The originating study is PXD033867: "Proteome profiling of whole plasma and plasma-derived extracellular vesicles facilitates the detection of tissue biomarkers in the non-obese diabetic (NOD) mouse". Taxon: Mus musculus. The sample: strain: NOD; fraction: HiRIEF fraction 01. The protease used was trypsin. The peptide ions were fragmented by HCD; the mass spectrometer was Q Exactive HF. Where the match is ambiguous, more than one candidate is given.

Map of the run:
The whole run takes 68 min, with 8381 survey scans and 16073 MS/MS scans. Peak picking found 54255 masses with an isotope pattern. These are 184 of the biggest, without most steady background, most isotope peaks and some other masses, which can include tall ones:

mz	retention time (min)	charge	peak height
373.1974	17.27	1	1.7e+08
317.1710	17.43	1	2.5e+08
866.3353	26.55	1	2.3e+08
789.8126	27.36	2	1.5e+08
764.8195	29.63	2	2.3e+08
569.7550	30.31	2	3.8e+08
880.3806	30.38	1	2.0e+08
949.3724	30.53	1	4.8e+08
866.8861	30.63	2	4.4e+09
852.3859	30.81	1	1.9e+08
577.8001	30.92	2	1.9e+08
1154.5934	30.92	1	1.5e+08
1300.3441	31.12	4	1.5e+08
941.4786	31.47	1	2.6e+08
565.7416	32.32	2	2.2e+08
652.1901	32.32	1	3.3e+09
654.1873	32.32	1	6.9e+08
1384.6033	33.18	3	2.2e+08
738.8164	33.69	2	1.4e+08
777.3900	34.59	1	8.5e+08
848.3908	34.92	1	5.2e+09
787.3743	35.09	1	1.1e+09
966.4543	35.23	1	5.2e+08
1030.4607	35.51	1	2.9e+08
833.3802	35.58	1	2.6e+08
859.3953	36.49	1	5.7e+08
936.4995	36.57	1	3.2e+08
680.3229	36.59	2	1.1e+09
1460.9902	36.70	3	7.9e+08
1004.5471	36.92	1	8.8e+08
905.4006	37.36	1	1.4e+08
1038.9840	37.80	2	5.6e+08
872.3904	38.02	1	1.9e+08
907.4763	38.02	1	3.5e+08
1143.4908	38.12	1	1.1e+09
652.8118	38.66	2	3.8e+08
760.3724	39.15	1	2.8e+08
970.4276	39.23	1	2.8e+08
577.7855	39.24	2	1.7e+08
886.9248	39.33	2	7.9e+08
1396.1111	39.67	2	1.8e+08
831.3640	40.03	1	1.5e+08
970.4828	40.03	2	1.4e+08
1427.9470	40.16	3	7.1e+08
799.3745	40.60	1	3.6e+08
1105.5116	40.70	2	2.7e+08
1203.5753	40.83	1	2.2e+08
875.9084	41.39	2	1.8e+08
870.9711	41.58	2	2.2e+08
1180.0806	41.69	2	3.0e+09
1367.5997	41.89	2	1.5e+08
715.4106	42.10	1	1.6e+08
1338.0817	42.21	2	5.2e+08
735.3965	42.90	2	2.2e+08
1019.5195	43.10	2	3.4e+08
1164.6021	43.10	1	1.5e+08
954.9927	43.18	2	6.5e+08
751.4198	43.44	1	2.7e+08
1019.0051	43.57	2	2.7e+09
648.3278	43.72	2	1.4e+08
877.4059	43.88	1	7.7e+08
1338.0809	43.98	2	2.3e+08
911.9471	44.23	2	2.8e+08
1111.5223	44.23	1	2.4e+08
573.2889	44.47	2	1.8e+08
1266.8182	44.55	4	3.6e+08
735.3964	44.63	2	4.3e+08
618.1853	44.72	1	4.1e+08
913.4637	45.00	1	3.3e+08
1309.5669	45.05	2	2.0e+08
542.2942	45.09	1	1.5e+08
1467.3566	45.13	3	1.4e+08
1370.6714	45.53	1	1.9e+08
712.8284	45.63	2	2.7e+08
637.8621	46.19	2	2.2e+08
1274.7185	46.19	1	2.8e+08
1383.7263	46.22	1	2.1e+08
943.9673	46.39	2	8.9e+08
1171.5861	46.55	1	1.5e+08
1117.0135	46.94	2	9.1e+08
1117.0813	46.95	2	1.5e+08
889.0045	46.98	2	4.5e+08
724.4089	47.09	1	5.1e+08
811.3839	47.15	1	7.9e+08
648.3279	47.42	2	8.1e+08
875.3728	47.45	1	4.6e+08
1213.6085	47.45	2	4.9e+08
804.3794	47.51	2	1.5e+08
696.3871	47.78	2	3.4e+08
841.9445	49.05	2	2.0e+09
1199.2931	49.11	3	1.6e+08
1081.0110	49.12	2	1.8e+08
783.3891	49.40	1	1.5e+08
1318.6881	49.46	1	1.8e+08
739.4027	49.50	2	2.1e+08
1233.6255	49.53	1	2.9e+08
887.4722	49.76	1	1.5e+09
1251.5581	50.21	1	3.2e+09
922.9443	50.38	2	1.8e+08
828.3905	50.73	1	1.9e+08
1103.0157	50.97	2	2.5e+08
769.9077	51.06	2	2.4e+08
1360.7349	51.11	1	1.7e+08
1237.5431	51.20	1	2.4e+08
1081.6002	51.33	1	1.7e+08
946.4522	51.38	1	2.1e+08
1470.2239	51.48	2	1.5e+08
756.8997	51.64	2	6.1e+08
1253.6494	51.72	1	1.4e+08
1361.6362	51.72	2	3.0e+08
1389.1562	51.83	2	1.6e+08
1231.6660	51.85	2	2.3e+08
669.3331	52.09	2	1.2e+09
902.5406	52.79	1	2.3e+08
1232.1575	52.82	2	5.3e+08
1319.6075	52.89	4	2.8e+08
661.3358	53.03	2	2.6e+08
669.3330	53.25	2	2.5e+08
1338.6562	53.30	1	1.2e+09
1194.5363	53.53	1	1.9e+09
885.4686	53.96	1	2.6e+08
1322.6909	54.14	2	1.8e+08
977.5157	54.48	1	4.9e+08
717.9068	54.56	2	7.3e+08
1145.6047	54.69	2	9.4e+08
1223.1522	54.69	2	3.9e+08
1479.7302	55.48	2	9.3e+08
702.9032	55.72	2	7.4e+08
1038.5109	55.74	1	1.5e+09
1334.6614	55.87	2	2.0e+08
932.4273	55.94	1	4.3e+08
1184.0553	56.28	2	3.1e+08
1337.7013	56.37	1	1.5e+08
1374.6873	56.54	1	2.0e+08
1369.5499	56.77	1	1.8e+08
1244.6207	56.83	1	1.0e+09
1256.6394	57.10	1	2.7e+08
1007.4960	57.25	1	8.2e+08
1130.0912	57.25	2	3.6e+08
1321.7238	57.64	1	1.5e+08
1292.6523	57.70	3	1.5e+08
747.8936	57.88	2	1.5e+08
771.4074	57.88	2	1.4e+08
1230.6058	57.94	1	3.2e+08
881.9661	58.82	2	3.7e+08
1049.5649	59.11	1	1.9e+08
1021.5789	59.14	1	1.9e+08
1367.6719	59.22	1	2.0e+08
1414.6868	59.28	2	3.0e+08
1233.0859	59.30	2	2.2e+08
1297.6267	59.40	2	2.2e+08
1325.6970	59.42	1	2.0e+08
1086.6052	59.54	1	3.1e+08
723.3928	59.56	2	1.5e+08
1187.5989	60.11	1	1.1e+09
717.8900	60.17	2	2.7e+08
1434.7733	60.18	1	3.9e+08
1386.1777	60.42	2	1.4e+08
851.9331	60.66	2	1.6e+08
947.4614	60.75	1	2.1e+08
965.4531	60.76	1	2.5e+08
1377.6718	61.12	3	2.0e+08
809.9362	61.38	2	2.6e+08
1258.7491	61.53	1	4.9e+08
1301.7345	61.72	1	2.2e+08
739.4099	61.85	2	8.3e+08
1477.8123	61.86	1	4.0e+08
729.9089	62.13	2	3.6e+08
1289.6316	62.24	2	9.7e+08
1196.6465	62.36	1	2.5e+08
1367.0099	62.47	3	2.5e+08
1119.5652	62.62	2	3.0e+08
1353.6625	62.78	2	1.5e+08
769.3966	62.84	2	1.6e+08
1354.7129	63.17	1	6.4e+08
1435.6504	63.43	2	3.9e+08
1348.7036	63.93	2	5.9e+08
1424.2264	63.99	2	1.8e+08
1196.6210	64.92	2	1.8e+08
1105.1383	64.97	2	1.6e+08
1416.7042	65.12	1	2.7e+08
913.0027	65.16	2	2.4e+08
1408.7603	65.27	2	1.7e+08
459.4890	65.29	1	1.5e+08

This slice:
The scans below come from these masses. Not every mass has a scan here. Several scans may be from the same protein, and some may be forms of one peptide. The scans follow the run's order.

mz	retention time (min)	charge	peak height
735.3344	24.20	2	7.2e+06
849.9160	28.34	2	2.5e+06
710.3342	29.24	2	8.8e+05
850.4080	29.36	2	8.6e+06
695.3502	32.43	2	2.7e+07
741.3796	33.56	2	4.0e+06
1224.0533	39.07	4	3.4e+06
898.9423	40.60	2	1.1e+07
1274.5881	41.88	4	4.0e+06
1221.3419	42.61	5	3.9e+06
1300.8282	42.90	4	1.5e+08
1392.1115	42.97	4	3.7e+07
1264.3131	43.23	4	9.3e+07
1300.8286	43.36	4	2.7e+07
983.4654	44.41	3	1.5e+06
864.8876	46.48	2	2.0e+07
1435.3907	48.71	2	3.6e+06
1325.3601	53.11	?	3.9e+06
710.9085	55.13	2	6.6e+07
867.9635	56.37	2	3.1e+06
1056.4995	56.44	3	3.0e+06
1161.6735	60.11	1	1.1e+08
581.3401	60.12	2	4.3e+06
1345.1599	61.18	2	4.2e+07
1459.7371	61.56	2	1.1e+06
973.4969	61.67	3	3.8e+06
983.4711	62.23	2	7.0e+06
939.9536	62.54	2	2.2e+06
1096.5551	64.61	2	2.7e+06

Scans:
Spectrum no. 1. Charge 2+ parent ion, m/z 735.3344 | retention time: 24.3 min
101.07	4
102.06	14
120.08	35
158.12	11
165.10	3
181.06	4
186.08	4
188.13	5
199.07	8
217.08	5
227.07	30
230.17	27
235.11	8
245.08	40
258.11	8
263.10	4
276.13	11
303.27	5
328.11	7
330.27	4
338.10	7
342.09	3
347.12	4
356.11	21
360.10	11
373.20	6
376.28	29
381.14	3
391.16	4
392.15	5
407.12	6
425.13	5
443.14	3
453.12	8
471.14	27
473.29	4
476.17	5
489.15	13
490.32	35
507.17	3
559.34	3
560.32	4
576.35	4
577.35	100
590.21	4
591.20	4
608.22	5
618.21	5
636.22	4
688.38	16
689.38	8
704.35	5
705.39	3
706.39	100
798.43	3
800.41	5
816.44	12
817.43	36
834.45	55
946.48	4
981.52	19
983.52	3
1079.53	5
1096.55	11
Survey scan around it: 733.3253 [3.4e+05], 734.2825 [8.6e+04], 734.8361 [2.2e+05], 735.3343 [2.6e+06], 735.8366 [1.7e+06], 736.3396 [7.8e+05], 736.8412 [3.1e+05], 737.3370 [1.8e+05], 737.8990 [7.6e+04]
Best match: EDEDFQESNK(tmt) (99%)
Identified fragments: 101.07 [Q immonium], 102.06 [a1], 120.08 [F immonium], 217.08 [a2], 227.07 [b2-H2O], 230.17 [cleaved tag], 235.11 [DF-CO internal], 245.08 [b2], 258.11 [QE internal], 263.10 [DF internal], 276.13 [FQ internal], 342.09 [DED-H2O internal], 356.11 [b3-H2O], 360.10 [DED internal], 376.28 [y1], 391.16 [DFQ internal], 392.15 [EDF internal], 471.14 [b4-H2O], 473.29 [y2-NH3], 489.15 [b4], 490.32 [y2], 507.17 [DEDF internal], 559.34 [y3-H2O], 560.32 [y3-NH3], 577.35 [y3], 608.22 [a5], 618.21 [b5-H2O], 636.22 [b5], 688.38 [y4-H2O], 706.39 [y4], 816.44 [y5-H2O], 817.43 [y5-NH3], 834.45 [y5], 981.52 [y6], 1079.53 [y7-NH3], 1096.55 [y7]

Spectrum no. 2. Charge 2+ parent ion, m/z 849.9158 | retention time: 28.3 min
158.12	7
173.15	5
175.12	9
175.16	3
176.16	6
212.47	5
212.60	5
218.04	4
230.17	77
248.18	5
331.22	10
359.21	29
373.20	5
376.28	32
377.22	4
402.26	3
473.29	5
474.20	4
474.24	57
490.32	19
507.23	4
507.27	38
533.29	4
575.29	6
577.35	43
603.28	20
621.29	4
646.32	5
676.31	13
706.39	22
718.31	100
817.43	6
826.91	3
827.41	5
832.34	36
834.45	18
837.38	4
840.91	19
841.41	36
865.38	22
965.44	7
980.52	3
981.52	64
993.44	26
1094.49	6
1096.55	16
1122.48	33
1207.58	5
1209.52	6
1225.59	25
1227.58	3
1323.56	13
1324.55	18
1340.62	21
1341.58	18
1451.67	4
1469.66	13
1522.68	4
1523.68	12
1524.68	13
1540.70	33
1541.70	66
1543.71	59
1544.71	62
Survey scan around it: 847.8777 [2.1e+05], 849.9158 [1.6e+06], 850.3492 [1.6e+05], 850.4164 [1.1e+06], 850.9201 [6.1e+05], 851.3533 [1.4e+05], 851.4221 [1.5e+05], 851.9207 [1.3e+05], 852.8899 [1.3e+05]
Against scan 1, the neutral mass is about 229.16 Da heavier. The peaks in common include that scan's y1, y2, y3, y4, y5, y6 and y7. Shifted by that mass: that scan's b2 to 474.24, b4 to 718.31, b5 to 865.38.
Best match: (tmt)-EDEDFQESNK(tmt) (99%)
Identified fragments: 230.17 [cleaved tag], 331.22 [a1], 359.21 [b1], 376.28 [y1], 473.29 [y2-NH3], 474.24 [b2], 490.32 [y2], 575.29 [a3], 577.35 [y3], 603.28 [b3], 706.39 [y4], 718.31 [b4], 817.43 [y5-NH3], 834.45 [y5], 837.38 [a5], 840.91 [prec-H2O²⁺], 841.41 [prec-NH3²⁺], 865.38 [b5], 965.44 [a6], 981.52 [y6], 993.44 [b6], 1094.49 [a7], 1096.55 [y7], 1122.48 [b7], 1207.58 [y8-H2O], 1209.52 [b8], 1225.59 [y8], 1323.56 [b9], 1324.55 [b9 iso1], 1340.62 [y9]

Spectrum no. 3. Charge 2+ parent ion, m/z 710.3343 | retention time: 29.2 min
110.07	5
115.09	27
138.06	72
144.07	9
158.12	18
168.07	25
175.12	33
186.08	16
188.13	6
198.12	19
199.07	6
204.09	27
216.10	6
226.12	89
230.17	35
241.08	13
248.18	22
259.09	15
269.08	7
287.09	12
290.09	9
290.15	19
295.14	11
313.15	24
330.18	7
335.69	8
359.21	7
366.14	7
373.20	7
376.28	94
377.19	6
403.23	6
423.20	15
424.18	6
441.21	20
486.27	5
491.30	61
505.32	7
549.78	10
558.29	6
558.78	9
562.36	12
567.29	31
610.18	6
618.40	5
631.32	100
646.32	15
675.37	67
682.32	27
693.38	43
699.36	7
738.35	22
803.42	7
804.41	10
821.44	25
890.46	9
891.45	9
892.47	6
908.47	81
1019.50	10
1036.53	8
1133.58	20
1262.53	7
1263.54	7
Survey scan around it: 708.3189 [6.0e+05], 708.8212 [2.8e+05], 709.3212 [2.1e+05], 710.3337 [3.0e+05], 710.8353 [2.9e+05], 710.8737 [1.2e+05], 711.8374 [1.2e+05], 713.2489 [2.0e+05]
Best match: (tmt)-EYTDGSFTN(deam)R (60%)
Identified fragments: 175.12 [y1], 230.17 [cleaved tag], 290.15 [y2], 313.15 [y5²⁺], 359.21 [b1], 682.32 [y6], 738.35 [b4]

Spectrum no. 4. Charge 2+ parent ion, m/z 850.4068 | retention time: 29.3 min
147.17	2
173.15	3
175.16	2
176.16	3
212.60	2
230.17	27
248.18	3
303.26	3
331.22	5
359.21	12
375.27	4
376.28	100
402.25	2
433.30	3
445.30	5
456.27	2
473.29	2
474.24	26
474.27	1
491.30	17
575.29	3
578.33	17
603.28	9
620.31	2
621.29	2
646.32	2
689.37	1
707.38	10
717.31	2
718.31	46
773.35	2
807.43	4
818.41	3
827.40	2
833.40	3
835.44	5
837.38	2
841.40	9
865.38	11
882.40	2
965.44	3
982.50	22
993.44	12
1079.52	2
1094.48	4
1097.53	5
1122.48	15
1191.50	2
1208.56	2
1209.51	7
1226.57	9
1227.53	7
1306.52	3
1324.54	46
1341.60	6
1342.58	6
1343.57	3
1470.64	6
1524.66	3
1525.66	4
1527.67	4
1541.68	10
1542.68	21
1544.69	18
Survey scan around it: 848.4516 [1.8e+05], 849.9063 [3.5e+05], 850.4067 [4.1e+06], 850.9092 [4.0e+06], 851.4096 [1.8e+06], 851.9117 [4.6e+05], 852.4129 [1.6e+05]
Relative to scan 2, this peptide measures about 0.98 Da heavier. Recurring here: that scan's b2, b3, b4, b5, b6, b7, b8 and y1. Moved by the same mass: that scan's b9 to 1324.54, y2 to 491.30, y3 to 578.33, y4 to 707.38, y5 to 835.44.
Best match: (tmt)-EDEDFQESN(deam)K(tmt) (99%)
Identified fragments: 230.17 [cleaved tag], 331.22 [a1], 359.21 [b1], 376.28 [y1], 473.29 [y2-H2O], 474.24 [b2], 474.27 [y2-NH3], 491.30 [y2], 575.29 [a3], 578.33 [y3], 603.28 [b3], 689.37 [y4-H2O], 707.38 [y4], 718.31 [b4], 818.41 [y5-NH3], 835.44 [y5], 837.38 [a5], 841.40 [prec-H2O²⁺], 865.38 [b5], 965.44 [a6], 982.50 [y6], 993.44 [b6], 1079.52 [y7-H2O], 1094.48 [a7], 1097.53 [y7], 1122.48 [b7], 1191.50 [b8-H2O], 1208.56 [y8-H2O], 1209.51 [b8], 1226.57 [y8], 1306.52 [b9-H2O], 1324.54 [b9], 1341.60 [y9]

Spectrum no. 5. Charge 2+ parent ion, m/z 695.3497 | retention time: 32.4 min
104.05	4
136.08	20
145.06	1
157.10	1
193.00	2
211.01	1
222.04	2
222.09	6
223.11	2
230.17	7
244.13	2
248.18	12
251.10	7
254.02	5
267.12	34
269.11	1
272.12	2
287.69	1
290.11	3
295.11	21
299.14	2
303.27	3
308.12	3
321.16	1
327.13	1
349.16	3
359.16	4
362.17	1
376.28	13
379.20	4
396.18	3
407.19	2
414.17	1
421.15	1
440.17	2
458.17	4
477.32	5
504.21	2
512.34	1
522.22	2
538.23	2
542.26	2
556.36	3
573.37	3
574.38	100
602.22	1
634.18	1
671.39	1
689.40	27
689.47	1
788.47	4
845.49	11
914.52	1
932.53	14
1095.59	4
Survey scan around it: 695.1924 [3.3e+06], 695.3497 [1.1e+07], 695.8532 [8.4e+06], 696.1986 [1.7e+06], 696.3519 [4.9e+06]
Best match: MYYSGVDPTK(tmt) (99%)
Identified fragments: 104.05 [M immonium], 136.08 [Y immonium], 145.06 [SG internal], 157.10 [GV internal], 223.11 [YS-CO internal], 230.17 [cleaved tag], 244.13 [SGV internal], 251.10 [YS internal], 267.12 [a2], 272.12 [GVD internal], 290.11 [YSG-H2O internal], 295.11 [b2], 299.14 [YY-CO internal], 308.12 [YSG internal], 327.13 [YY internal], 359.16 [SGVD internal], 376.28 [y1], 407.19 [YSGV internal], 414.17 [YYS internal], 440.17 [b3-H2O], 458.17 [b3], 477.32 [y2], 556.36 [y3-H2O], 574.38 [y3], 602.22 [b5], 671.39 [y4-H2O], 689.40 [y4], 788.47 [y5], 845.49 [y6], 914.52 [y7-H2O], 932.53 [y7], 1095.59 [y8]

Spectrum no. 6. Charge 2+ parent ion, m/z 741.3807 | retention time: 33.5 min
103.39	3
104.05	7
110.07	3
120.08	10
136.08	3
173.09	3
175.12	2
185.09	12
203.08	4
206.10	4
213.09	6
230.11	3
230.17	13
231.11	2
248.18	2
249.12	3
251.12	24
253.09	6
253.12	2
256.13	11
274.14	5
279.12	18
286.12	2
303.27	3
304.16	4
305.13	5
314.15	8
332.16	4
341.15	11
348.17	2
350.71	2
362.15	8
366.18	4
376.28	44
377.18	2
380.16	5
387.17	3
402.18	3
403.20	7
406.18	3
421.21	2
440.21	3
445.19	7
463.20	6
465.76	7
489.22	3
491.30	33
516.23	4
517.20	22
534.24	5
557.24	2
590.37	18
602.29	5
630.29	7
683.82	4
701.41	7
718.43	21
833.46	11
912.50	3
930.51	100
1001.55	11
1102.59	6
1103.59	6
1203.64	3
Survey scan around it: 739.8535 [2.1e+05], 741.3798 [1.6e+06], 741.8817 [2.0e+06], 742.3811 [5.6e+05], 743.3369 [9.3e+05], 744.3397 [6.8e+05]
Best match: MFTTAPDQVDK(tmt) (99%)
Identified fragments: 104.05 [M immonium], 120.08 [F immonium], 173.09 [TA internal], 185.09 [PD-CO internal], 213.09 [PD internal], 230.17 [cleaved tag], 231.11 [FT-H2O internal], 249.12 [FT internal], 251.12 [a2], 256.13 [TTA-H2O internal], 274.14 [TTA internal], 279.12 [b2], 341.15 [PDQ internal], 362.15 [b3-H2O], 376.28 [y1], 380.16 [b3], 421.21 [FTTA internal], 440.21 [PDQV internal], 463.20 [b4-H2O], 465.76 [y6²⁺], 491.30 [y2], 534.24 [b5-H2O], 590.37 [y3], 701.41 [y4-NH3], 718.43 [y4], 833.46 [y5], 912.50 [y6-H2O], 930.51 [y6], 1001.55 [y7], 1102.59 [y8], 1103.59 [y8 iso1], 1203.64 [y9]

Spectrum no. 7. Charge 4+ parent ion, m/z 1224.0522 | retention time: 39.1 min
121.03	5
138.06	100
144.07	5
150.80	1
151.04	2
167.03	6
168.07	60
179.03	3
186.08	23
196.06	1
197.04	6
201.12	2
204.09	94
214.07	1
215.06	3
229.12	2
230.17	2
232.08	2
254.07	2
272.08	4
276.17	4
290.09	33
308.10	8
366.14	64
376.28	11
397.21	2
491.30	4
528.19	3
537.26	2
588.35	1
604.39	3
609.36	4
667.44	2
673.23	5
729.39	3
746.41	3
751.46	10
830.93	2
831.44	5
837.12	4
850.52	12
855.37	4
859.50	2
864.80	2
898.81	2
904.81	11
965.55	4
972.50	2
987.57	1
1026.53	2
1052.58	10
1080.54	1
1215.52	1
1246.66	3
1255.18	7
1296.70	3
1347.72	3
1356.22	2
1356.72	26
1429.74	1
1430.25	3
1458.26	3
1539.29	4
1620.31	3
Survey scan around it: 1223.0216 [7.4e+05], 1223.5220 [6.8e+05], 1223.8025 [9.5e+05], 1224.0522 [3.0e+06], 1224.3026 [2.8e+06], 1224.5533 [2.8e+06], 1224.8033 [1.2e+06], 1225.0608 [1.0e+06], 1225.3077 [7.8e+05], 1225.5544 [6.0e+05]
Best match: no peptide assigned

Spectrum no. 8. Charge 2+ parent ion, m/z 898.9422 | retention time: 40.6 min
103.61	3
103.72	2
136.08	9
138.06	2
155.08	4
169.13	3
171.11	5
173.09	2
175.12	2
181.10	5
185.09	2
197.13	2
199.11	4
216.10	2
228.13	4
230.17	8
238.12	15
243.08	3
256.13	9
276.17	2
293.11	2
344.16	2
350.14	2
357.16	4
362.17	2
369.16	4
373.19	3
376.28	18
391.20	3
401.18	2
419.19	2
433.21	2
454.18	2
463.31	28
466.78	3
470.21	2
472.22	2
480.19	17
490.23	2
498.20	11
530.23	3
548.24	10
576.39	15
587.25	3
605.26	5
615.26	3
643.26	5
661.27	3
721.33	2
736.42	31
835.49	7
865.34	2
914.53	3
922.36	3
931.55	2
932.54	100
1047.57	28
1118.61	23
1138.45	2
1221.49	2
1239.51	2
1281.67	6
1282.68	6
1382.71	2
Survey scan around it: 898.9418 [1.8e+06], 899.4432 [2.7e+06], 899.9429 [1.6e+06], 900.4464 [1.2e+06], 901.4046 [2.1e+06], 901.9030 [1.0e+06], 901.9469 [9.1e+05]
Best match: EMGPTYADPVC(cam)LSK(tmt) (99%)
Identified fragments: 136.08 [Y immonium], 155.08 [GP internal], 169.13 [PV-CO internal], 171.11 [PT-CO internal], 181.10 [PT-H2O internal], 197.13 [PV internal], 199.11 [PT internal], 230.17 [cleaved tag], 238.12 [GPT-H2O internal], 243.08 [b2-H2O], 256.13 [GPT internal], 344.16 [PTY-H2O internal], 350.14 [YAD internal], 357.16 [PVC(cam) internal], 362.17 [PTY internal], 373.19 [VC(cam)L internal], 376.28 [y1], 419.19 [GPTY internal], 433.21 [PTYA internal], 463.31 [y2], 498.20 [b5-H2O], 548.24 [PTYAD internal], 576.39 [y3], 661.27 [b6-H2O], 736.42 [y4], 835.49 [y5], 865.34 [b8], 914.53 [y6-H2O], 932.54 [y6], 1047.57 [y7], 1118.61 [y8], 1221.49 [b11], 1281.67 [y9], 1282.68 [y9 iso1], 1382.71 [y10]

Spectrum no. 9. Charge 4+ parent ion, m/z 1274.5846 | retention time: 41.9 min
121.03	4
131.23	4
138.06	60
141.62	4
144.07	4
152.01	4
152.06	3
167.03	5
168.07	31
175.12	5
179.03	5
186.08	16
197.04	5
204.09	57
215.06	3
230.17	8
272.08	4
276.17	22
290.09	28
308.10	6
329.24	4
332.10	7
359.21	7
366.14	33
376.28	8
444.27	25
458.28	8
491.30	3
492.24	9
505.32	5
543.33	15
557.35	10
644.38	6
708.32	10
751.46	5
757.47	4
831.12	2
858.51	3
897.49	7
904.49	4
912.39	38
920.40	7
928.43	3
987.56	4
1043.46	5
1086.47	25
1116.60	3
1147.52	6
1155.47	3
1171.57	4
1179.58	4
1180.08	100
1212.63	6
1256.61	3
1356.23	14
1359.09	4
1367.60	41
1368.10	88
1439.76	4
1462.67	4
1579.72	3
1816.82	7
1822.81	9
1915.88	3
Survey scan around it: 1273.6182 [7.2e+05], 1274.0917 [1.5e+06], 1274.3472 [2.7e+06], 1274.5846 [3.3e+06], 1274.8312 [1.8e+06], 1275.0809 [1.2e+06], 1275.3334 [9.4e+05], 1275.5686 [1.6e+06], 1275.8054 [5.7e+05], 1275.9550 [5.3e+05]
Best match: no reliable match

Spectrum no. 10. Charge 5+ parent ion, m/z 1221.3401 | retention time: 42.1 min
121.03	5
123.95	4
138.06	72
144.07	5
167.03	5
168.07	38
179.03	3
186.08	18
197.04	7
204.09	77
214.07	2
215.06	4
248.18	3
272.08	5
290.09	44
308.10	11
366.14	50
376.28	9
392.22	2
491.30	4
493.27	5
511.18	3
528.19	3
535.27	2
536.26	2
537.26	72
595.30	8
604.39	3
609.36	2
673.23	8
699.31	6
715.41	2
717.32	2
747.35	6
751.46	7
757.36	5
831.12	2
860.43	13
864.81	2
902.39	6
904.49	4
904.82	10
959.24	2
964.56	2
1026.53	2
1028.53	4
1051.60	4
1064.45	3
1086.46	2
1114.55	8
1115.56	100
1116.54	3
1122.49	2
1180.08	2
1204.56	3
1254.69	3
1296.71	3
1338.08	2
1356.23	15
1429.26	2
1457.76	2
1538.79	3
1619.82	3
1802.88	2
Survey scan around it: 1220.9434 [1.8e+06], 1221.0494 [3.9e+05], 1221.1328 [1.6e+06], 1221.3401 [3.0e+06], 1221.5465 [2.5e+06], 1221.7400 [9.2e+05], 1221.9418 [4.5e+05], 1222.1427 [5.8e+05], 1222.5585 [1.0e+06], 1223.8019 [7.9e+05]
Best match: (tmt)-ELHHLQEQNVSNVFLDK(tmt) plus an N-glycan near 3592 Da; its composition is open, taking the precursor as the M+2 isotope peak (90%)
Identified fragments: 138.06 [HexNAc fragment oxonium], 144.07 [HexNAc fragment oxonium], 168.07 [HexNAc-2H2O oxonium], 186.08 [HexNAc-H2O oxonium], 204.09 [HexNAc oxonium], 366.14 [HexHexNAc oxonium], 376.28 [y1], 491.30 [y2], 528.19 [Hex2HexNAc oxonium], 604.39 [y3], 609.36 [b3], 751.46 [y4], 904.49 [Y1³⁺], 904.82 [Y1³⁺ iso1], 964.56 [y6], 1051.60 [y7], 1254.69 [Y0²⁺], 1356.23 [Y1²⁺], 1429.26 [Y1+Fuc²⁺], 1457.76 [b10], 1538.79 [Y3²⁺], 1619.82 [Y4²⁺]

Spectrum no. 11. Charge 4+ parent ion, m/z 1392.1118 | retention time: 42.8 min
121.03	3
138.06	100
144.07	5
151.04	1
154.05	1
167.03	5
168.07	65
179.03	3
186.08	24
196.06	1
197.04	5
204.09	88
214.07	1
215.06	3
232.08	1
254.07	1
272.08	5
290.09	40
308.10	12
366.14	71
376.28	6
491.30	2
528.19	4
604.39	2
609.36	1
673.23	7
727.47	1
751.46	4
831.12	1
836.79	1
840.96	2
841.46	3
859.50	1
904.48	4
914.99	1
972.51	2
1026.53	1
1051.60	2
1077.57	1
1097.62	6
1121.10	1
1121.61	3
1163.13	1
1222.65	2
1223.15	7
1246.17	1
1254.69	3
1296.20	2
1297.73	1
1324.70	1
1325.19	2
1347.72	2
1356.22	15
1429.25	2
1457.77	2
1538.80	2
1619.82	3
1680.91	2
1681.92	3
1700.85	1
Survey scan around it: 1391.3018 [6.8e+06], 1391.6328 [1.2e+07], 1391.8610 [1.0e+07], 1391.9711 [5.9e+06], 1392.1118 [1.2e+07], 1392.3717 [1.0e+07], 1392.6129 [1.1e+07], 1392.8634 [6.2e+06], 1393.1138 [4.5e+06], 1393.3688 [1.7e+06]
Best match: (tmt)-ELHHLQEQN(HexNAc5Hex6Fuc1NeuGc3)VSNVFLDK(tmt) isolated at M+2 (90%)
Identified fragments: 138.06 [HexNAc fragment oxonium], 144.07 [HexNAc fragment oxonium], 168.07 [HexNAc-2H2O oxonium], 186.08 [HexNAc-H2O oxonium], 204.09 [HexNAc oxonium], 290.09 [NeuGc-H2O oxonium], 308.10 [NeuGc oxonium], 366.14 [HexHexNAc oxonium], 376.28 [y1], 491.30 [y2], 528.19 [Hex2HexNAc oxonium], 604.39 [y3], 609.36 [b3], 751.46 [y4], 836.79 [Y0³⁺], 859.50 [b5], 904.48 [Y1³⁺], 1051.60 [y7], 1254.69 [Y0²⁺], 1356.22 [Y1²⁺], 1429.25 [Y1+Fuc²⁺], 1457.77 [b10], 1538.80 [Y3²⁺], 1619.82 [Y4²⁺], 1700.85 [Y5²⁺]

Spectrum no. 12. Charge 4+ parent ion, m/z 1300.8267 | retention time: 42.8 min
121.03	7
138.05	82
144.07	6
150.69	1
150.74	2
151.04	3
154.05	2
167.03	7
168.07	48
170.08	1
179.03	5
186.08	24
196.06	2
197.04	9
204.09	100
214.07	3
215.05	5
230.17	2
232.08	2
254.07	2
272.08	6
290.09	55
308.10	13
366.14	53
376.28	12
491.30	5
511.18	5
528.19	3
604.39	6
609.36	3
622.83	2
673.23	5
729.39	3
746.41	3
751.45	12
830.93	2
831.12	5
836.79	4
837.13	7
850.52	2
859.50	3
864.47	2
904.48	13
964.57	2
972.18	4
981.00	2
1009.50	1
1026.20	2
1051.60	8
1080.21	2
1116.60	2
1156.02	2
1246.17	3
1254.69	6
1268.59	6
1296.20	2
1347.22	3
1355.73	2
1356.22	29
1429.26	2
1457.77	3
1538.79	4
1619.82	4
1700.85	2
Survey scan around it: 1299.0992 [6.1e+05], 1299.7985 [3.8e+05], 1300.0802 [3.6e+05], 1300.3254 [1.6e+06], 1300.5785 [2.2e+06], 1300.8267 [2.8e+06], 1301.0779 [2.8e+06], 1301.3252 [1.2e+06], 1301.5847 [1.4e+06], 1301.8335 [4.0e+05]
Best match: (tmt)-ELHHLQEQN(HexNAc4Hex5Fuc1NeuGc3)VSNVFLDK(tmt) isolated at M+2 (90%)
Identified fragments: 138.05 [HexNAc fragment oxonium], 144.07 [HexNAc fragment oxonium], 168.07 [HexNAc-2H2O oxonium], 186.08 [HexNAc-H2O oxonium], 204.09 [HexNAc oxonium], 230.17 [cleaved tag], 290.09 [NeuGc-H2O oxonium], 308.10 [NeuGc oxonium], 366.14 [HexHexNAc oxonium], 376.28 [y1], 491.30 [y2], 528.19 [Hex2HexNAc oxonium], 604.39 [y3], 609.36 [b3], 622.83 [b8²⁺], 729.39 [b10²⁺], 746.41 [b4], 751.45 [y4], 836.79 [Y0³⁺], 837.13 [Y0³⁺ iso1], 850.52 [y5], 859.50 [b5], 904.48 [Y1³⁺], 964.57 [y6], 972.18 [Y2³⁺], 1026.20 [Y3³⁺], 1051.60 [y7], 1080.21 [Y4³⁺], 1116.60 [b7], 1254.69 [Y0²⁺], 1356.22 [Y1²⁺], 1429.26 [Y1+Fuc²⁺], 1457.77 [b10], 1538.79 [Y3²⁺], 1619.82 [Y4²⁺], 1700.85 [Y5²⁺]

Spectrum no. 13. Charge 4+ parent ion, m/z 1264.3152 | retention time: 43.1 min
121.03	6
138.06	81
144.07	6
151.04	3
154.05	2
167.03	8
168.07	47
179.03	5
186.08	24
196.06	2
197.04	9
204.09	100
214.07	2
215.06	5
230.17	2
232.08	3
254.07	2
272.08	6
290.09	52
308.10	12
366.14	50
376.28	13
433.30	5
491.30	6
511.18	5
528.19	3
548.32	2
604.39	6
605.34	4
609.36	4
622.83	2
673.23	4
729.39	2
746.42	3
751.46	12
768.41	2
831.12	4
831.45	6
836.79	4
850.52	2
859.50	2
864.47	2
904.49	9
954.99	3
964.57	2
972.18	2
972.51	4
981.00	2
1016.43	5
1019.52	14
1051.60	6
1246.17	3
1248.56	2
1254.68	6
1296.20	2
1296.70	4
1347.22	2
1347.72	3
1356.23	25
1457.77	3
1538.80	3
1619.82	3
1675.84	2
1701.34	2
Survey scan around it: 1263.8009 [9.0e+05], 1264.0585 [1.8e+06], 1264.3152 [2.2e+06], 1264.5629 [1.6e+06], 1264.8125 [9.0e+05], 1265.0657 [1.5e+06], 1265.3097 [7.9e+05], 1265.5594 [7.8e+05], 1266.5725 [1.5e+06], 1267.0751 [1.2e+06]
Best match: (tmt)-ELHHLQEQN(HexNAc4Hex5NeuGc3)VSNVFLDK(tmt) isolated at M+2 (90%)
Identified fragments: 138.06 [HexNAc fragment oxonium], 144.07 [HexNAc fragment oxonium], 168.07 [HexNAc-2H2O oxonium], 186.08 [HexNAc-H2O oxonium], 204.09 [HexNAc oxonium], 230.17 [cleaved tag], 290.09 [NeuGc-H2O oxonium], 308.10 [NeuGc oxonium], 366.14 [HexHexNAc oxonium], 376.28 [y1], 491.30 [y2], 528.19 [Hex2HexNAc oxonium], 604.39 [y3], 609.36 [b3], 622.83 [b8²⁺], 729.39 [b10²⁺], 746.42 [b4], 751.46 [y4], 836.79 [Y0³⁺], 850.52 [y5], 859.50 [b5], 904.49 [Y1³⁺], 964.57 [y6], 972.18 [Y2³⁺], 972.51 [Y2³⁺ iso1], 1051.60 [y7], 1254.68 [Y0²⁺], 1356.23 [Y1²⁺], 1457.77 [b10], 1538.80 [Y3²⁺], 1619.82 [Y4²⁺]

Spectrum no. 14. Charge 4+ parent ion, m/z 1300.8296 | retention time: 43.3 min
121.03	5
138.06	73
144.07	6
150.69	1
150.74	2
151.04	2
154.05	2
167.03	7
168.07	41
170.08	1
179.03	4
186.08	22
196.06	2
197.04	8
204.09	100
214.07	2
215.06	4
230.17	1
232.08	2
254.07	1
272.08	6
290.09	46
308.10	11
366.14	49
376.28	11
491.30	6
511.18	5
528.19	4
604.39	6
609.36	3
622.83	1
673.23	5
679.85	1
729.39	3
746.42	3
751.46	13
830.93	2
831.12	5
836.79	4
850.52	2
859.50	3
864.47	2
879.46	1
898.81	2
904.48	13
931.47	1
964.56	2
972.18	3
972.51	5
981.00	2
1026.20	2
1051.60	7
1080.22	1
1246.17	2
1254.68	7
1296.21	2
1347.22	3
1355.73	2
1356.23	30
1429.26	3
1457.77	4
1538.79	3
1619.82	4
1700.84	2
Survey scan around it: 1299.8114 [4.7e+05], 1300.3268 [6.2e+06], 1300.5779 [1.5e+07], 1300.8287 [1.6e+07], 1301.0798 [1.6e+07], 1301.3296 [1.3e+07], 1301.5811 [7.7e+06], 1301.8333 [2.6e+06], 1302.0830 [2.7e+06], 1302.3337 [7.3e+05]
Best match: (tmt)-ELHHLQEQN(HexNAc4Hex5Fuc1NeuGc3)VSNVFLDK(tmt) isolated at M+2 (90%)
Identified fragments: 138.06 [HexNAc fragment oxonium], 144.07 [HexNAc fragment oxonium], 168.07 [HexNAc-2H2O oxonium], 186.08 [HexNAc-H2O oxonium], 204.09 [HexNAc oxonium], 230.17 [cleaved tag], 290.09 [NeuGc-H2O oxonium], 308.10 [NeuGc oxonium], 366.14 [HexHexNAc oxonium], 376.28 [y1], 491.30 [y2], 528.19 [Hex2HexNAc oxonium], 604.39 [y3], 609.36 [b3], 622.83 [b8²⁺], 679.85 [b9²⁺], 729.39 [b10²⁺], 746.42 [b4], 751.46 [y4], 836.79 [Y0³⁺], 850.52 [y5], 859.50 [b5], 879.46 [b13²⁺], 904.48 [Y1³⁺], 964.56 [y6], 972.18 [Y2³⁺], 972.51 [Y2³⁺ iso1], 1026.20 [Y3³⁺], 1051.60 [y7], 1080.22 [Y4³⁺], 1254.68 [Y0²⁺], 1356.23 [Y1²⁺], 1429.26 [Y1+Fuc²⁺], 1457.77 [b10], 1538.79 [Y3²⁺], 1619.82 [Y4²⁺], 1700.84 [Y5²⁺]

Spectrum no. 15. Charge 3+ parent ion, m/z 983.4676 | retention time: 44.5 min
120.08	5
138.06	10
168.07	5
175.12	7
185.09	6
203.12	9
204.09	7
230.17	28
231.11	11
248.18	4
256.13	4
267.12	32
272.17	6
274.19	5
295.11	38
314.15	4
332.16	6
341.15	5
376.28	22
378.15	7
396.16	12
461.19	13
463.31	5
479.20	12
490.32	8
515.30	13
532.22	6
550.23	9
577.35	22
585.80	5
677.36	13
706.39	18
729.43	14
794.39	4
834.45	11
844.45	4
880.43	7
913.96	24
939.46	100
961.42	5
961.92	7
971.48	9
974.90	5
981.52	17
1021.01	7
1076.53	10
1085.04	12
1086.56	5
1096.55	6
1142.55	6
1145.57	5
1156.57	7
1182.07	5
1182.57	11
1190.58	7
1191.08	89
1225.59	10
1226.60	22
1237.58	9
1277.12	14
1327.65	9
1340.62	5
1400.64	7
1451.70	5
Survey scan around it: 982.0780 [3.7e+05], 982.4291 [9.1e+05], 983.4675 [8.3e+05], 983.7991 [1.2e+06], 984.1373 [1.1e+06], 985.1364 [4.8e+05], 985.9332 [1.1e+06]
Against scan 2, this peptide measures about 1249.56 Da heavier. The peaks in common include that scan's y2, y3, y4, y5, y6, y7, y8 and y9.
Best match: M(ox)FTTAPDQVDK(tmt)EDEDFQESNK(tmt) (99%)
Identified fragments: 120.08 [F immonium], 230.17 [cleaved tag], 231.11 [b2-CH4SO], 267.12 [a2], 295.11 [b2], 332.16 [b3-CH4SO], 341.15 [PDQ internal], 376.28 [y1], 378.15 [b3-H2O], 396.16 [b3], 479.20 [b4-H2O], 490.32 [y2], 550.23 [b5-H2O], 577.35 [y3], 706.39 [y4], 834.45 [y5], 913.96 [y11²⁺], 971.48 [y12²⁺], 981.52 [y6], 1021.01 [y13²⁺], 1076.53 [y14-NH3²⁺], 1085.04 [y14²⁺], 1096.55 [y7], 1142.55 [y15²⁺], 1182.07 [y16-H2O²⁺], 1182.57 [y16-NH3²⁺], 1191.08 [y16²⁺], 1225.59 [y8], 1226.60 [y17²⁺], 1277.12 [y18²⁺], 1327.65 [y19²⁺], 1340.62 [y9]

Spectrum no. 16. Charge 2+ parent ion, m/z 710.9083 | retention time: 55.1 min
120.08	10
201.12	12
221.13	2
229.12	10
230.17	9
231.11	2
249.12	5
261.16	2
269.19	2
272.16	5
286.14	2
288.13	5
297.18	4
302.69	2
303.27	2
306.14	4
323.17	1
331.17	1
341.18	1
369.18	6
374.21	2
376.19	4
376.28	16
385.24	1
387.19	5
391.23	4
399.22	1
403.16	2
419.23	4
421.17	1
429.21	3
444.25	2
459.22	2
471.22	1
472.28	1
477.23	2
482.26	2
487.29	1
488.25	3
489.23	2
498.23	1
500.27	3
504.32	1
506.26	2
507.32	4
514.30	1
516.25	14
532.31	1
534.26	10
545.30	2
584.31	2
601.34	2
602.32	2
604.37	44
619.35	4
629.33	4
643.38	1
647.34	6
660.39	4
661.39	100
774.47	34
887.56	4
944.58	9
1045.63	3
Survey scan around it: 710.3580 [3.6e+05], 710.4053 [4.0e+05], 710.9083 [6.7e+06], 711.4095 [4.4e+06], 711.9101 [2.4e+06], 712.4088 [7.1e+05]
Best match: DIFTGLIGPMK(tmt) (99%)
Identified fragments: 120.08 [F immonium], 201.12 [a2], 221.13 [FT-CO internal], 229.12 [b2], 230.17 [cleaved tag], 231.11 [FT-H2O internal], 249.12 [FT internal], 261.16 [IF internal], 272.16 [TGL internal], 288.13 [FTG-H2O internal], 306.14 [FTG internal], 376.19 [b3], 376.28 [y1], 385.24 [TGLI internal], 419.23 [IFTG internal], 459.22 [b4-H2O], 477.23 [b4], 506.26 [a5], 507.32 [y2], 516.25 [b5-H2O], 534.26 [b5], 604.37 [y3], 619.35 [a6], 629.33 [b6-H2O], 643.38 [y4-H2O], 647.34 [b6], 661.39 [y4], 774.47 [y5], 887.56 [y6], 944.58 [y7], 1045.63 [y8]

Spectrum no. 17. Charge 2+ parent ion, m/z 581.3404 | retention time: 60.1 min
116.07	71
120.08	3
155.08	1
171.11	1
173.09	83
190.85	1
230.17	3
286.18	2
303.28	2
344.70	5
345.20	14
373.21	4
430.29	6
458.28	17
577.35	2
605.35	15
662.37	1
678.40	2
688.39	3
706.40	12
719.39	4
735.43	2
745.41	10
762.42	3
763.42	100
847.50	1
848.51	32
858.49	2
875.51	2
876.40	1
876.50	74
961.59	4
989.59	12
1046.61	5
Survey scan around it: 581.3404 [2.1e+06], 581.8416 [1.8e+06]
Best match: (tmt)-DIFTGLIGP (99%)
Identified fragments: 116.07 [y1], 120.08 [F immonium], 155.08 [y2-H2O], 171.11 [GL internal], 173.09 [y2], 230.17 [cleaved tag], 286.18 [y3], 345.20 [b1], 430.29 [a2], 458.28 [b2], 577.35 [a3], 605.35 [b3], 678.40 [a4], 688.39 [b4-H2O], 706.40 [b4], 735.43 [a5], 745.41 [b5-H2O], 763.42 [b5], 848.51 [a6], 858.49 [b6-H2O], 876.50 [b6], 961.59 [a7], 989.59 [b7], 1046.61 [b8]

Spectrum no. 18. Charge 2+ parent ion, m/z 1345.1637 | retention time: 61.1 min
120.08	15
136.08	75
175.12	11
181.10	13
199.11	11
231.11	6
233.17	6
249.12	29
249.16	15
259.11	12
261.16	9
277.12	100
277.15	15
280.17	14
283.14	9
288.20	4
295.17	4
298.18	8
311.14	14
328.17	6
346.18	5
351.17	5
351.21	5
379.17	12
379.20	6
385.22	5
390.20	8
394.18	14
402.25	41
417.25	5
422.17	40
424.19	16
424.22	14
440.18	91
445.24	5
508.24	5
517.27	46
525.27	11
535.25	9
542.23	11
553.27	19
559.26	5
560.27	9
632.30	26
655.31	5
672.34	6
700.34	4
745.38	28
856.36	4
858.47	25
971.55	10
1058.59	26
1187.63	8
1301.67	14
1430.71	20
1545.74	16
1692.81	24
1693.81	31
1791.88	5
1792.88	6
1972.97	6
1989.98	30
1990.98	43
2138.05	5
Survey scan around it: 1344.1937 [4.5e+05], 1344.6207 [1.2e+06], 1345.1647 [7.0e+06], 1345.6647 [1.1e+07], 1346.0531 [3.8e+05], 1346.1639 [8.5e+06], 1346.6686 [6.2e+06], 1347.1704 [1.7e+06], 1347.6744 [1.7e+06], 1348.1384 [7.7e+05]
Best match: EFYLFPTVFDENESLLLDDNIR (99%)
Identified fragments: 120.08 [F immonium], 136.08 [Y immonium], 175.12 [y1], 181.10 [PT-H2O internal], 199.11 [PT internal], 233.17 [LF-CO internal], 249.12 [a2], 249.16 [YL-CO internal], 259.11 [b2-H2O], 261.16 [LF internal], 277.12 [b2], 277.15 [YL internal], 280.17 [PTV-H2O internal], 283.14 [FY-CO internal], 288.20 [y2], 298.18 [PTV internal], 311.14 [FY internal], 328.17 [FPT-H2O internal], 346.18 [FPT internal], 385.22 [y3-NH3], 402.25 [y3], 422.17 [b3-H2O], 424.22 [FYL internal], 440.18 [b3], 445.24 [FPTV internal], 517.27 [y4], 525.27 [a4], 535.25 [b4-H2O], 553.27 [b4], 560.27 [PTVFD internal], 632.30 [y5], 672.34 [a5], 700.34 [b5], 745.38 [y6], 858.47 [y7], 971.55 [y8], 1058.59 [y9], 1187.63 [y10], 1301.67 [y11], 1430.71 [y12], 1545.74 [y13], 1692.81 [y14], 1693.81 [y14 iso1], 1791.88 [y15], 1792.88 [y15 iso1], 1989.98 [y17], 1990.98 [y17 iso1]

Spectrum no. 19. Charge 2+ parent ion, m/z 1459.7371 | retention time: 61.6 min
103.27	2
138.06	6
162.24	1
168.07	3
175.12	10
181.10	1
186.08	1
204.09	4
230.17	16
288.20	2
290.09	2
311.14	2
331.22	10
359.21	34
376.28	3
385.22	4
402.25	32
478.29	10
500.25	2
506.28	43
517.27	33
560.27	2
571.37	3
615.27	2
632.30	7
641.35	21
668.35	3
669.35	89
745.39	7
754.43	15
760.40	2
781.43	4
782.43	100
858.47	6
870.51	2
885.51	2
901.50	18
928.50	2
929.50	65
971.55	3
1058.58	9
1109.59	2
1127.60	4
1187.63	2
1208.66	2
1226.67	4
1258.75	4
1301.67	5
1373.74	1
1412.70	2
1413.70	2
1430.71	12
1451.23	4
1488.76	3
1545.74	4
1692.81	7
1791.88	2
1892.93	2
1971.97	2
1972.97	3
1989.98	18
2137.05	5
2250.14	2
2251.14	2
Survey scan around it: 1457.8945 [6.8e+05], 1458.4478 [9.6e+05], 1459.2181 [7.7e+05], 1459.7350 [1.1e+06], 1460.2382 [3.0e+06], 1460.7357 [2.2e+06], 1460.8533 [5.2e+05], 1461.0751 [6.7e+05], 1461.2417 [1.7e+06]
Against scan 18, this peptide measures about 229.15 Da heavier. Recurring here: scan 18's y9, y10, y11, y12, y13, y14, y15 and y17. Shifted by that mass: scan 18's b3 to 669.35, b4 to 782.43, b5 to 929.50.
Best match: (tmt)-EFYLFPTVFDENESLLLDDNIR (99%)
Identified fragments: 175.12 [y1], 230.17 [cleaved tag], 288.20 [y2], 311.14 [FY internal], 331.22 [a1], 359.21 [b1], 385.22 [y3-NH3], 402.25 [y3], 478.29 [a2], 500.25 [y4-NH3], 506.28 [b2], 517.27 [y4], 560.27 [PTVFD internal], 615.27 [y5-NH3], 632.30 [y5], 641.35 [a3], 669.35 [b3], 745.39 [y6], 754.43 [a4], 782.43 [b4], 858.47 [y7], 901.50 [a5], 929.50 [b5], 971.55 [y8], 1058.58 [y9], 1109.59 [b7-H2O], 1127.60 [b7], 1187.63 [y10], 1208.66 [b8-H2O], 1226.67 [b8], 1301.67 [y11], 1373.74 [b9], 1412.70 [y12-H2O], 1413.70 [y12-H2O iso1], 1430.71 [y12], 1451.23 [prec-NH3²⁺], 1488.76 [b10], 1545.74 [y13], 1692.81 [y14], 1791.88 [y15], 1892.93 [y16], 1971.97 [y17-H2O], 1972.97 [y17-NH3], 1989.98 [y17], 2137.05 [y18], 2250.14 [y19], 2251.14 [y19 iso1]

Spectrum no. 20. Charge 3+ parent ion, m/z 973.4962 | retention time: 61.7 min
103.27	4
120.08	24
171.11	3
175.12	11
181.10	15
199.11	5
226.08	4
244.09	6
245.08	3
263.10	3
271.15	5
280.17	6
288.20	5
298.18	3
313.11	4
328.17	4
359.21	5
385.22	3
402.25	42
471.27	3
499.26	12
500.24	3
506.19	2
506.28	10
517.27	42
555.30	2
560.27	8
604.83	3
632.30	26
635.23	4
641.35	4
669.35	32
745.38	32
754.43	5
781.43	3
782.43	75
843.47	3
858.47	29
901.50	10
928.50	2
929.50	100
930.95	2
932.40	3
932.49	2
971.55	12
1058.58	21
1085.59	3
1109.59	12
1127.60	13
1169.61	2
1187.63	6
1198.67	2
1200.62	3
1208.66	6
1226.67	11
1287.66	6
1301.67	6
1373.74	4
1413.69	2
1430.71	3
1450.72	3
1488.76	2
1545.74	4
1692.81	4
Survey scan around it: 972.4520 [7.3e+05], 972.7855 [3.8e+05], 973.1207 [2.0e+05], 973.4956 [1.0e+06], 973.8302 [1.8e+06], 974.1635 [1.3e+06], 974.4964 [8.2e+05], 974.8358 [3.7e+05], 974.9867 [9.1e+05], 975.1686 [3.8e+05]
Same neutral mass as scan 19, in a different charge state and at about the same time. Shared peaks include scan 19's y7, y8, y9, y10, y11, y12, y13 and y14.
Best match: (tmt)-EFYLFPTVFDENESLLLDDNIR (99%)
Identified fragments: 120.08 [F immonium], 171.11 [PT-CO internal], 175.12 [y1], 181.10 [PT-H2O internal], 199.11 [PT internal], 226.08 [EN-H2O internal], 244.09 [EN internal], 245.08 [DE internal], 263.10 [FD internal], 280.17 [PTV-H2O internal], 288.20 [y2], 298.18 [PTV internal], 359.21 [b1], 385.22 [y3-NH3], 402.25 [y3], 499.26 [y4-H2O], 500.24 [y4-NH3], 506.19 [FDEN internal], 506.28 [b2], 517.27 [y4], 560.27 [PTVFD internal], 632.30 [y5], 641.35 [a3], 669.35 [b3], 745.38 [y6], 754.43 [a4], 782.43 [b4], 858.47 [y7], 901.50 [a5], 929.50 [b5], 971.55 [y8], 1058.58 [y9], 1109.59 [b7-H2O], 1127.60 [b7], 1169.61 [y10-H2O], 1187.63 [y10], 1198.67 [a8], 1208.66 [b8-H2O], 1226.67 [b8], 1301.67 [y11], 1373.74 [b9], 1413.69 [y12-NH3], 1430.71 [y12], 1488.76 [b10], 1545.74 [y13], 1692.81 [y14]

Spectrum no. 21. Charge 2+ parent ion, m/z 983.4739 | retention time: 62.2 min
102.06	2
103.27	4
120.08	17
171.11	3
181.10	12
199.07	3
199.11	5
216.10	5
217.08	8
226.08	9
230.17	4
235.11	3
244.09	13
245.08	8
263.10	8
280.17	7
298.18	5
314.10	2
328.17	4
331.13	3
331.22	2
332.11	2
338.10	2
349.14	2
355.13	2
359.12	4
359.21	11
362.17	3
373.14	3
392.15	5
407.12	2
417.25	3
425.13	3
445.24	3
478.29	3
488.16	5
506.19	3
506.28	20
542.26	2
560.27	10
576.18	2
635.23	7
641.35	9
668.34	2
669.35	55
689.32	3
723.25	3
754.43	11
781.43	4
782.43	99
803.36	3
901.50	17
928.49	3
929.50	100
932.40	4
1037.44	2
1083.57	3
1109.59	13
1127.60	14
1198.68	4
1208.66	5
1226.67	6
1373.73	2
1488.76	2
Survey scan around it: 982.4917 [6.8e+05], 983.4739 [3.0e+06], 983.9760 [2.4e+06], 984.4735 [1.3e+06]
Against scan 19, the neutral mass is about 952.53 Da lighter. Shared peaks include scan 19's b2, b3, b4, b5, b7, b8, b9 and b10. Shifted by that mass: that scan's y17 to 1037.44 (y9 here).
Best match: (tmt)-EFYLFPTVFDENES (99%)
Identified fragments: 102.06 [E immonium], 120.08 [F immonium], 171.11 [PT-CO internal], 181.10 [PT-H2O internal], 199.11 [PT internal], 216.10 [EN-CO internal], 217.08 [y2-H2O], 226.08 [EN-H2O internal], 230.17 [cleaved tag], 235.11 [FD-CO internal], 244.09 [EN internal], 245.08 [DE internal], 263.10 [FD internal], 280.17 [PTV-H2O internal], 298.18 [PTV internal], 331.13 [y3-H2O], 331.22 [a1], 332.11 [y3-NH3], 349.14 [y3], 355.13 [ENE-H2O internal], 359.12 [DEN internal], 359.21 [b1], 362.17 [VFD internal], 373.14 [ENE internal], 392.15 [FDE internal], 445.24 [FPTV internal], 478.29 [a2], 488.16 [DENE internal], 506.19 [FDEN internal], 506.28 [b2], 560.27 [PTVFD internal], 576.18 [y5-NH3], 641.35 [a3], 669.35 [b3], 689.32 [PTVFDE internal], 723.25 [y6-NH3], 754.43 [a4], 782.43 [b4], 901.50 [a5], 929.50 [b5], 1037.44 [y9], 1109.59 [b7-H2O], 1127.60 [b7], 1198.68 [a8], 1208.66 [b8-H2O], 1226.67 [b8], 1373.73 [b9], 1488.76 [b10]

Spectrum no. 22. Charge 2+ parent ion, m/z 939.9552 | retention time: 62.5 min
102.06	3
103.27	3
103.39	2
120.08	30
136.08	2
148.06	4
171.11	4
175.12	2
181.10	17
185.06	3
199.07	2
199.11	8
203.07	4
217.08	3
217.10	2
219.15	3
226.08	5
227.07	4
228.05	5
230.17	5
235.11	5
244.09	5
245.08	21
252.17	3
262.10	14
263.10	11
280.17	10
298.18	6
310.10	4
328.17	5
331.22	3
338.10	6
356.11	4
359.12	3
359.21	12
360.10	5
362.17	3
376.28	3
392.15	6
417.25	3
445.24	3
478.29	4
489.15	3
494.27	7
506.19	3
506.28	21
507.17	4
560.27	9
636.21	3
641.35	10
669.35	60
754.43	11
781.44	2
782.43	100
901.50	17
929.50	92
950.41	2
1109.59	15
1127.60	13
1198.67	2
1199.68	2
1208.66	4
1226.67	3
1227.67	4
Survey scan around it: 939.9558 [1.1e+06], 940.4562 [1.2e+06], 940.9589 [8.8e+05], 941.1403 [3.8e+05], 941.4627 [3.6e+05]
Relative to scan 21, the neutral mass is about 87.04 Da lighter. The peaks in common include scan 21's b1, b2, b3, b4, b5, b7 and b8. Moved by the same mass: scan 21's y3 to 262.10 (y2 here), y9 to 950.41 (y8 here).
Best match: (tmt)-EFYLFPTVFDENE (98%)
Identified fragments: 102.06 [E immonium], 120.08 [F immonium], 136.08 [Y immonium], 148.06 [y1], 171.11 [PT-CO internal], 181.10 [PT-H2O internal], 199.11 [PT internal], 230.17 [cleaved tag], 235.11 [FD-CO internal], 244.09 [y2-H2O], 245.08 [y2-NH3], 262.10 [y2], 263.10 [FD internal], 280.17 [PTV-H2O internal], 298.18 [PTV internal], 331.22 [a1], 359.12 [DEN internal], 359.21 [b1], 362.17 [VFD internal], 392.15 [FDE internal], 445.24 [FPTV internal], 478.29 [a2], 489.15 [y4-NH3], 506.19 [FDEN internal], 506.28 [b2], 560.27 [PTVFD internal], 636.21 [y5-NH3], 641.35 [a3], 669.35 [b3], 754.43 [a4], 782.43 [b4], 901.50 [a5], 929.50 [b5], 950.41 [y8], 1109.59 [b7-H2O], 1127.60 [b7], 1198.67 [a8], 1199.68 [a8 iso1], 1208.66 [b8-H2O], 1226.67 [b8], 1227.67 [b8 iso1]

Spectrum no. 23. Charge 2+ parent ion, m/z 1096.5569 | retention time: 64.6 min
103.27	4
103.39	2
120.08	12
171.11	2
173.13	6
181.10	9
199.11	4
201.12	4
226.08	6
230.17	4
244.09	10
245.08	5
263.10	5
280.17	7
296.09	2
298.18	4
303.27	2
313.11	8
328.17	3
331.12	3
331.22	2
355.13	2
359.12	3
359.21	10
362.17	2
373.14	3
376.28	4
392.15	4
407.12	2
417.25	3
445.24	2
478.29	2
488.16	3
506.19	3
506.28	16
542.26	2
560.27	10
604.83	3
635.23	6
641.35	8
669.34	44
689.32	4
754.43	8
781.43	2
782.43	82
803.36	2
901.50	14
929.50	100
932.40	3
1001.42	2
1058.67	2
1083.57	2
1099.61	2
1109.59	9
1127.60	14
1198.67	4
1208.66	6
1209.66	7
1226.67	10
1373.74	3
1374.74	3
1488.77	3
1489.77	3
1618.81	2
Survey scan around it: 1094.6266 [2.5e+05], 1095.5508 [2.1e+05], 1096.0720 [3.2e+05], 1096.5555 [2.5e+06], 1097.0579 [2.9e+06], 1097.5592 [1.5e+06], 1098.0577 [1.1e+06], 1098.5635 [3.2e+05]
Compared with scan 21, the neutral mass is about 226.17 Da heavier. Recurring here: scan 21's b2, b3, b4, b5, b7, b8, b9 and b10.
Best match: (tmt)-EFYLFPTVFDENESLL (99%)
Identified fragments: 120.08 [F immonium], 171.11 [PT-CO internal], 173.13 [TV-CO internal], 181.10 [PT-H2O internal], 199.11 [PT internal], 201.12 [TV internal], 226.08 [EN-H2O internal], 230.17 [cleaved tag], 244.09 [EN internal], 245.08 [DE internal], 263.10 [FD internal], 280.17 [PTV-H2O internal], 298.18 [PTV internal], 313.11 [NES-H2O internal], 331.12 [NES internal], 331.22 [a1], 355.13 [ENE-H2O internal], 359.12 [DEN internal], 359.21 [b1], 362.17 [VFD internal], 373.14 [ENE internal], 392.15 [FDE internal], 445.24 [FPTV internal], 478.29 [a2], 488.16 [DENE internal], 506.19 [FDEN internal], 506.28 [b2], 560.27 [PTVFD internal], 641.35 [a3], 669.34 [b3], 689.32 [PTVFDE internal], 754.43 [a4], 782.43 [b4], 901.50 [a5], 929.50 [b5], 1099.61 [a7], 1109.59 [b7-H2O], 1127.60 [b7], 1198.67 [a8], 1208.66 [b8-H2O], 1209.66 [b8-H2O iso1], 1226.67 [b8], 1373.74 [b9], 1374.74 [b9 iso1], 1488.77 [b10], 1489.77 [b10 iso1]

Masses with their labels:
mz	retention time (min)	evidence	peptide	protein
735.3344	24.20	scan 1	EDEDFQESNK(tmt)	Cp
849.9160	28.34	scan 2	(tmt)-EDEDFQESNK(tmt)	Cp
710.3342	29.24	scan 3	(tmt)-EYTDGSFTN(deam)R (uncertain)	Cp, if the peptide is right
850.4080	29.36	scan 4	(tmt)-EDEDFQESN(deam)K(tmt)	Cp
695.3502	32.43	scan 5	MYYSGVDPTK(tmt)	Cp
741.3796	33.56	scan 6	MFTTAPDQVDK(tmt)	Cp
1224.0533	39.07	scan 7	unknown	-
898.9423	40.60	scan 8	EMGPTYADPVC(cam)LSK(tmt)	Cp
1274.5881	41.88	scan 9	unknown	-
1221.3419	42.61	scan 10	(tmt)-ELHHLQEQNVSNVFLDK(tmt) carrying about 3592 Da of N-glycan of unsettled composition, taking the precursor as the M+2 isotope peak	Cp
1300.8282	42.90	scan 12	(tmt)-ELHHLQEQN(HexNAc4Hex5Fuc1NeuGc3)VSNVFLDK(tmt) isolated at M+2	Cp
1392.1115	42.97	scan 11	(tmt)-ELHHLQEQN(HexNAc5Hex6Fuc1NeuGc3)VSNVFLDK(tmt) isolated at M+2	Cp
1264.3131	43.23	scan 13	(tmt)-ELHHLQEQN(HexNAc4Hex5NeuGc3)VSNVFLDK(tmt) isolated at M+2	Cp
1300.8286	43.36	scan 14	(tmt)-ELHHLQEQN(HexNAc4Hex5Fuc1NeuGc3)VSNVFLDK(tmt) isolated at M+2	Cp
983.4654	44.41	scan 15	M(ox)FTTAPDQVDK(tmt)EDEDFQESNK(tmt)	Cp
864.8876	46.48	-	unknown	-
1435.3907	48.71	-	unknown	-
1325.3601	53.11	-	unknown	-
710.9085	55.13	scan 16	DIFTGLIGPMK(tmt)	Cp
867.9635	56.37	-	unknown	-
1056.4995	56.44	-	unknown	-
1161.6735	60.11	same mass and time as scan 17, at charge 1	(tmt)-DIFTGLIGP	Cp
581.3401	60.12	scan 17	(tmt)-DIFTGLIGP	Cp
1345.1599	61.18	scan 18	EFYLFPTVFDENESLLLDDNIR	Cp
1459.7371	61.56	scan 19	(tmt)-EFYLFPTVFDENESLLLDDNIR	Cp
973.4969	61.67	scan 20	(tmt)-EFYLFPTVFDENESLLLDDNIR	Cp
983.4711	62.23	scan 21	(tmt)-EFYLFPTVFDENES	Cp
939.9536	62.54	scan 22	(tmt)-EFYLFPTVFDENE	Cp
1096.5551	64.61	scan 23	(tmt)-EFYLFPTVFDENESLL	Cp

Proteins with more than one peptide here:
- Scans 1, 2, 4, 5, 6, 8, 10, 11, 12, 13, 14, 15, 16, 17, 18, 19, 20, 21, 22 and 23: 12 peptides of Ceruloplasmin (Cp, Q61147). These scans cover residues 519-553, 572-614 and 749-765 of its 1061 residues. Scan 3 may belong here too.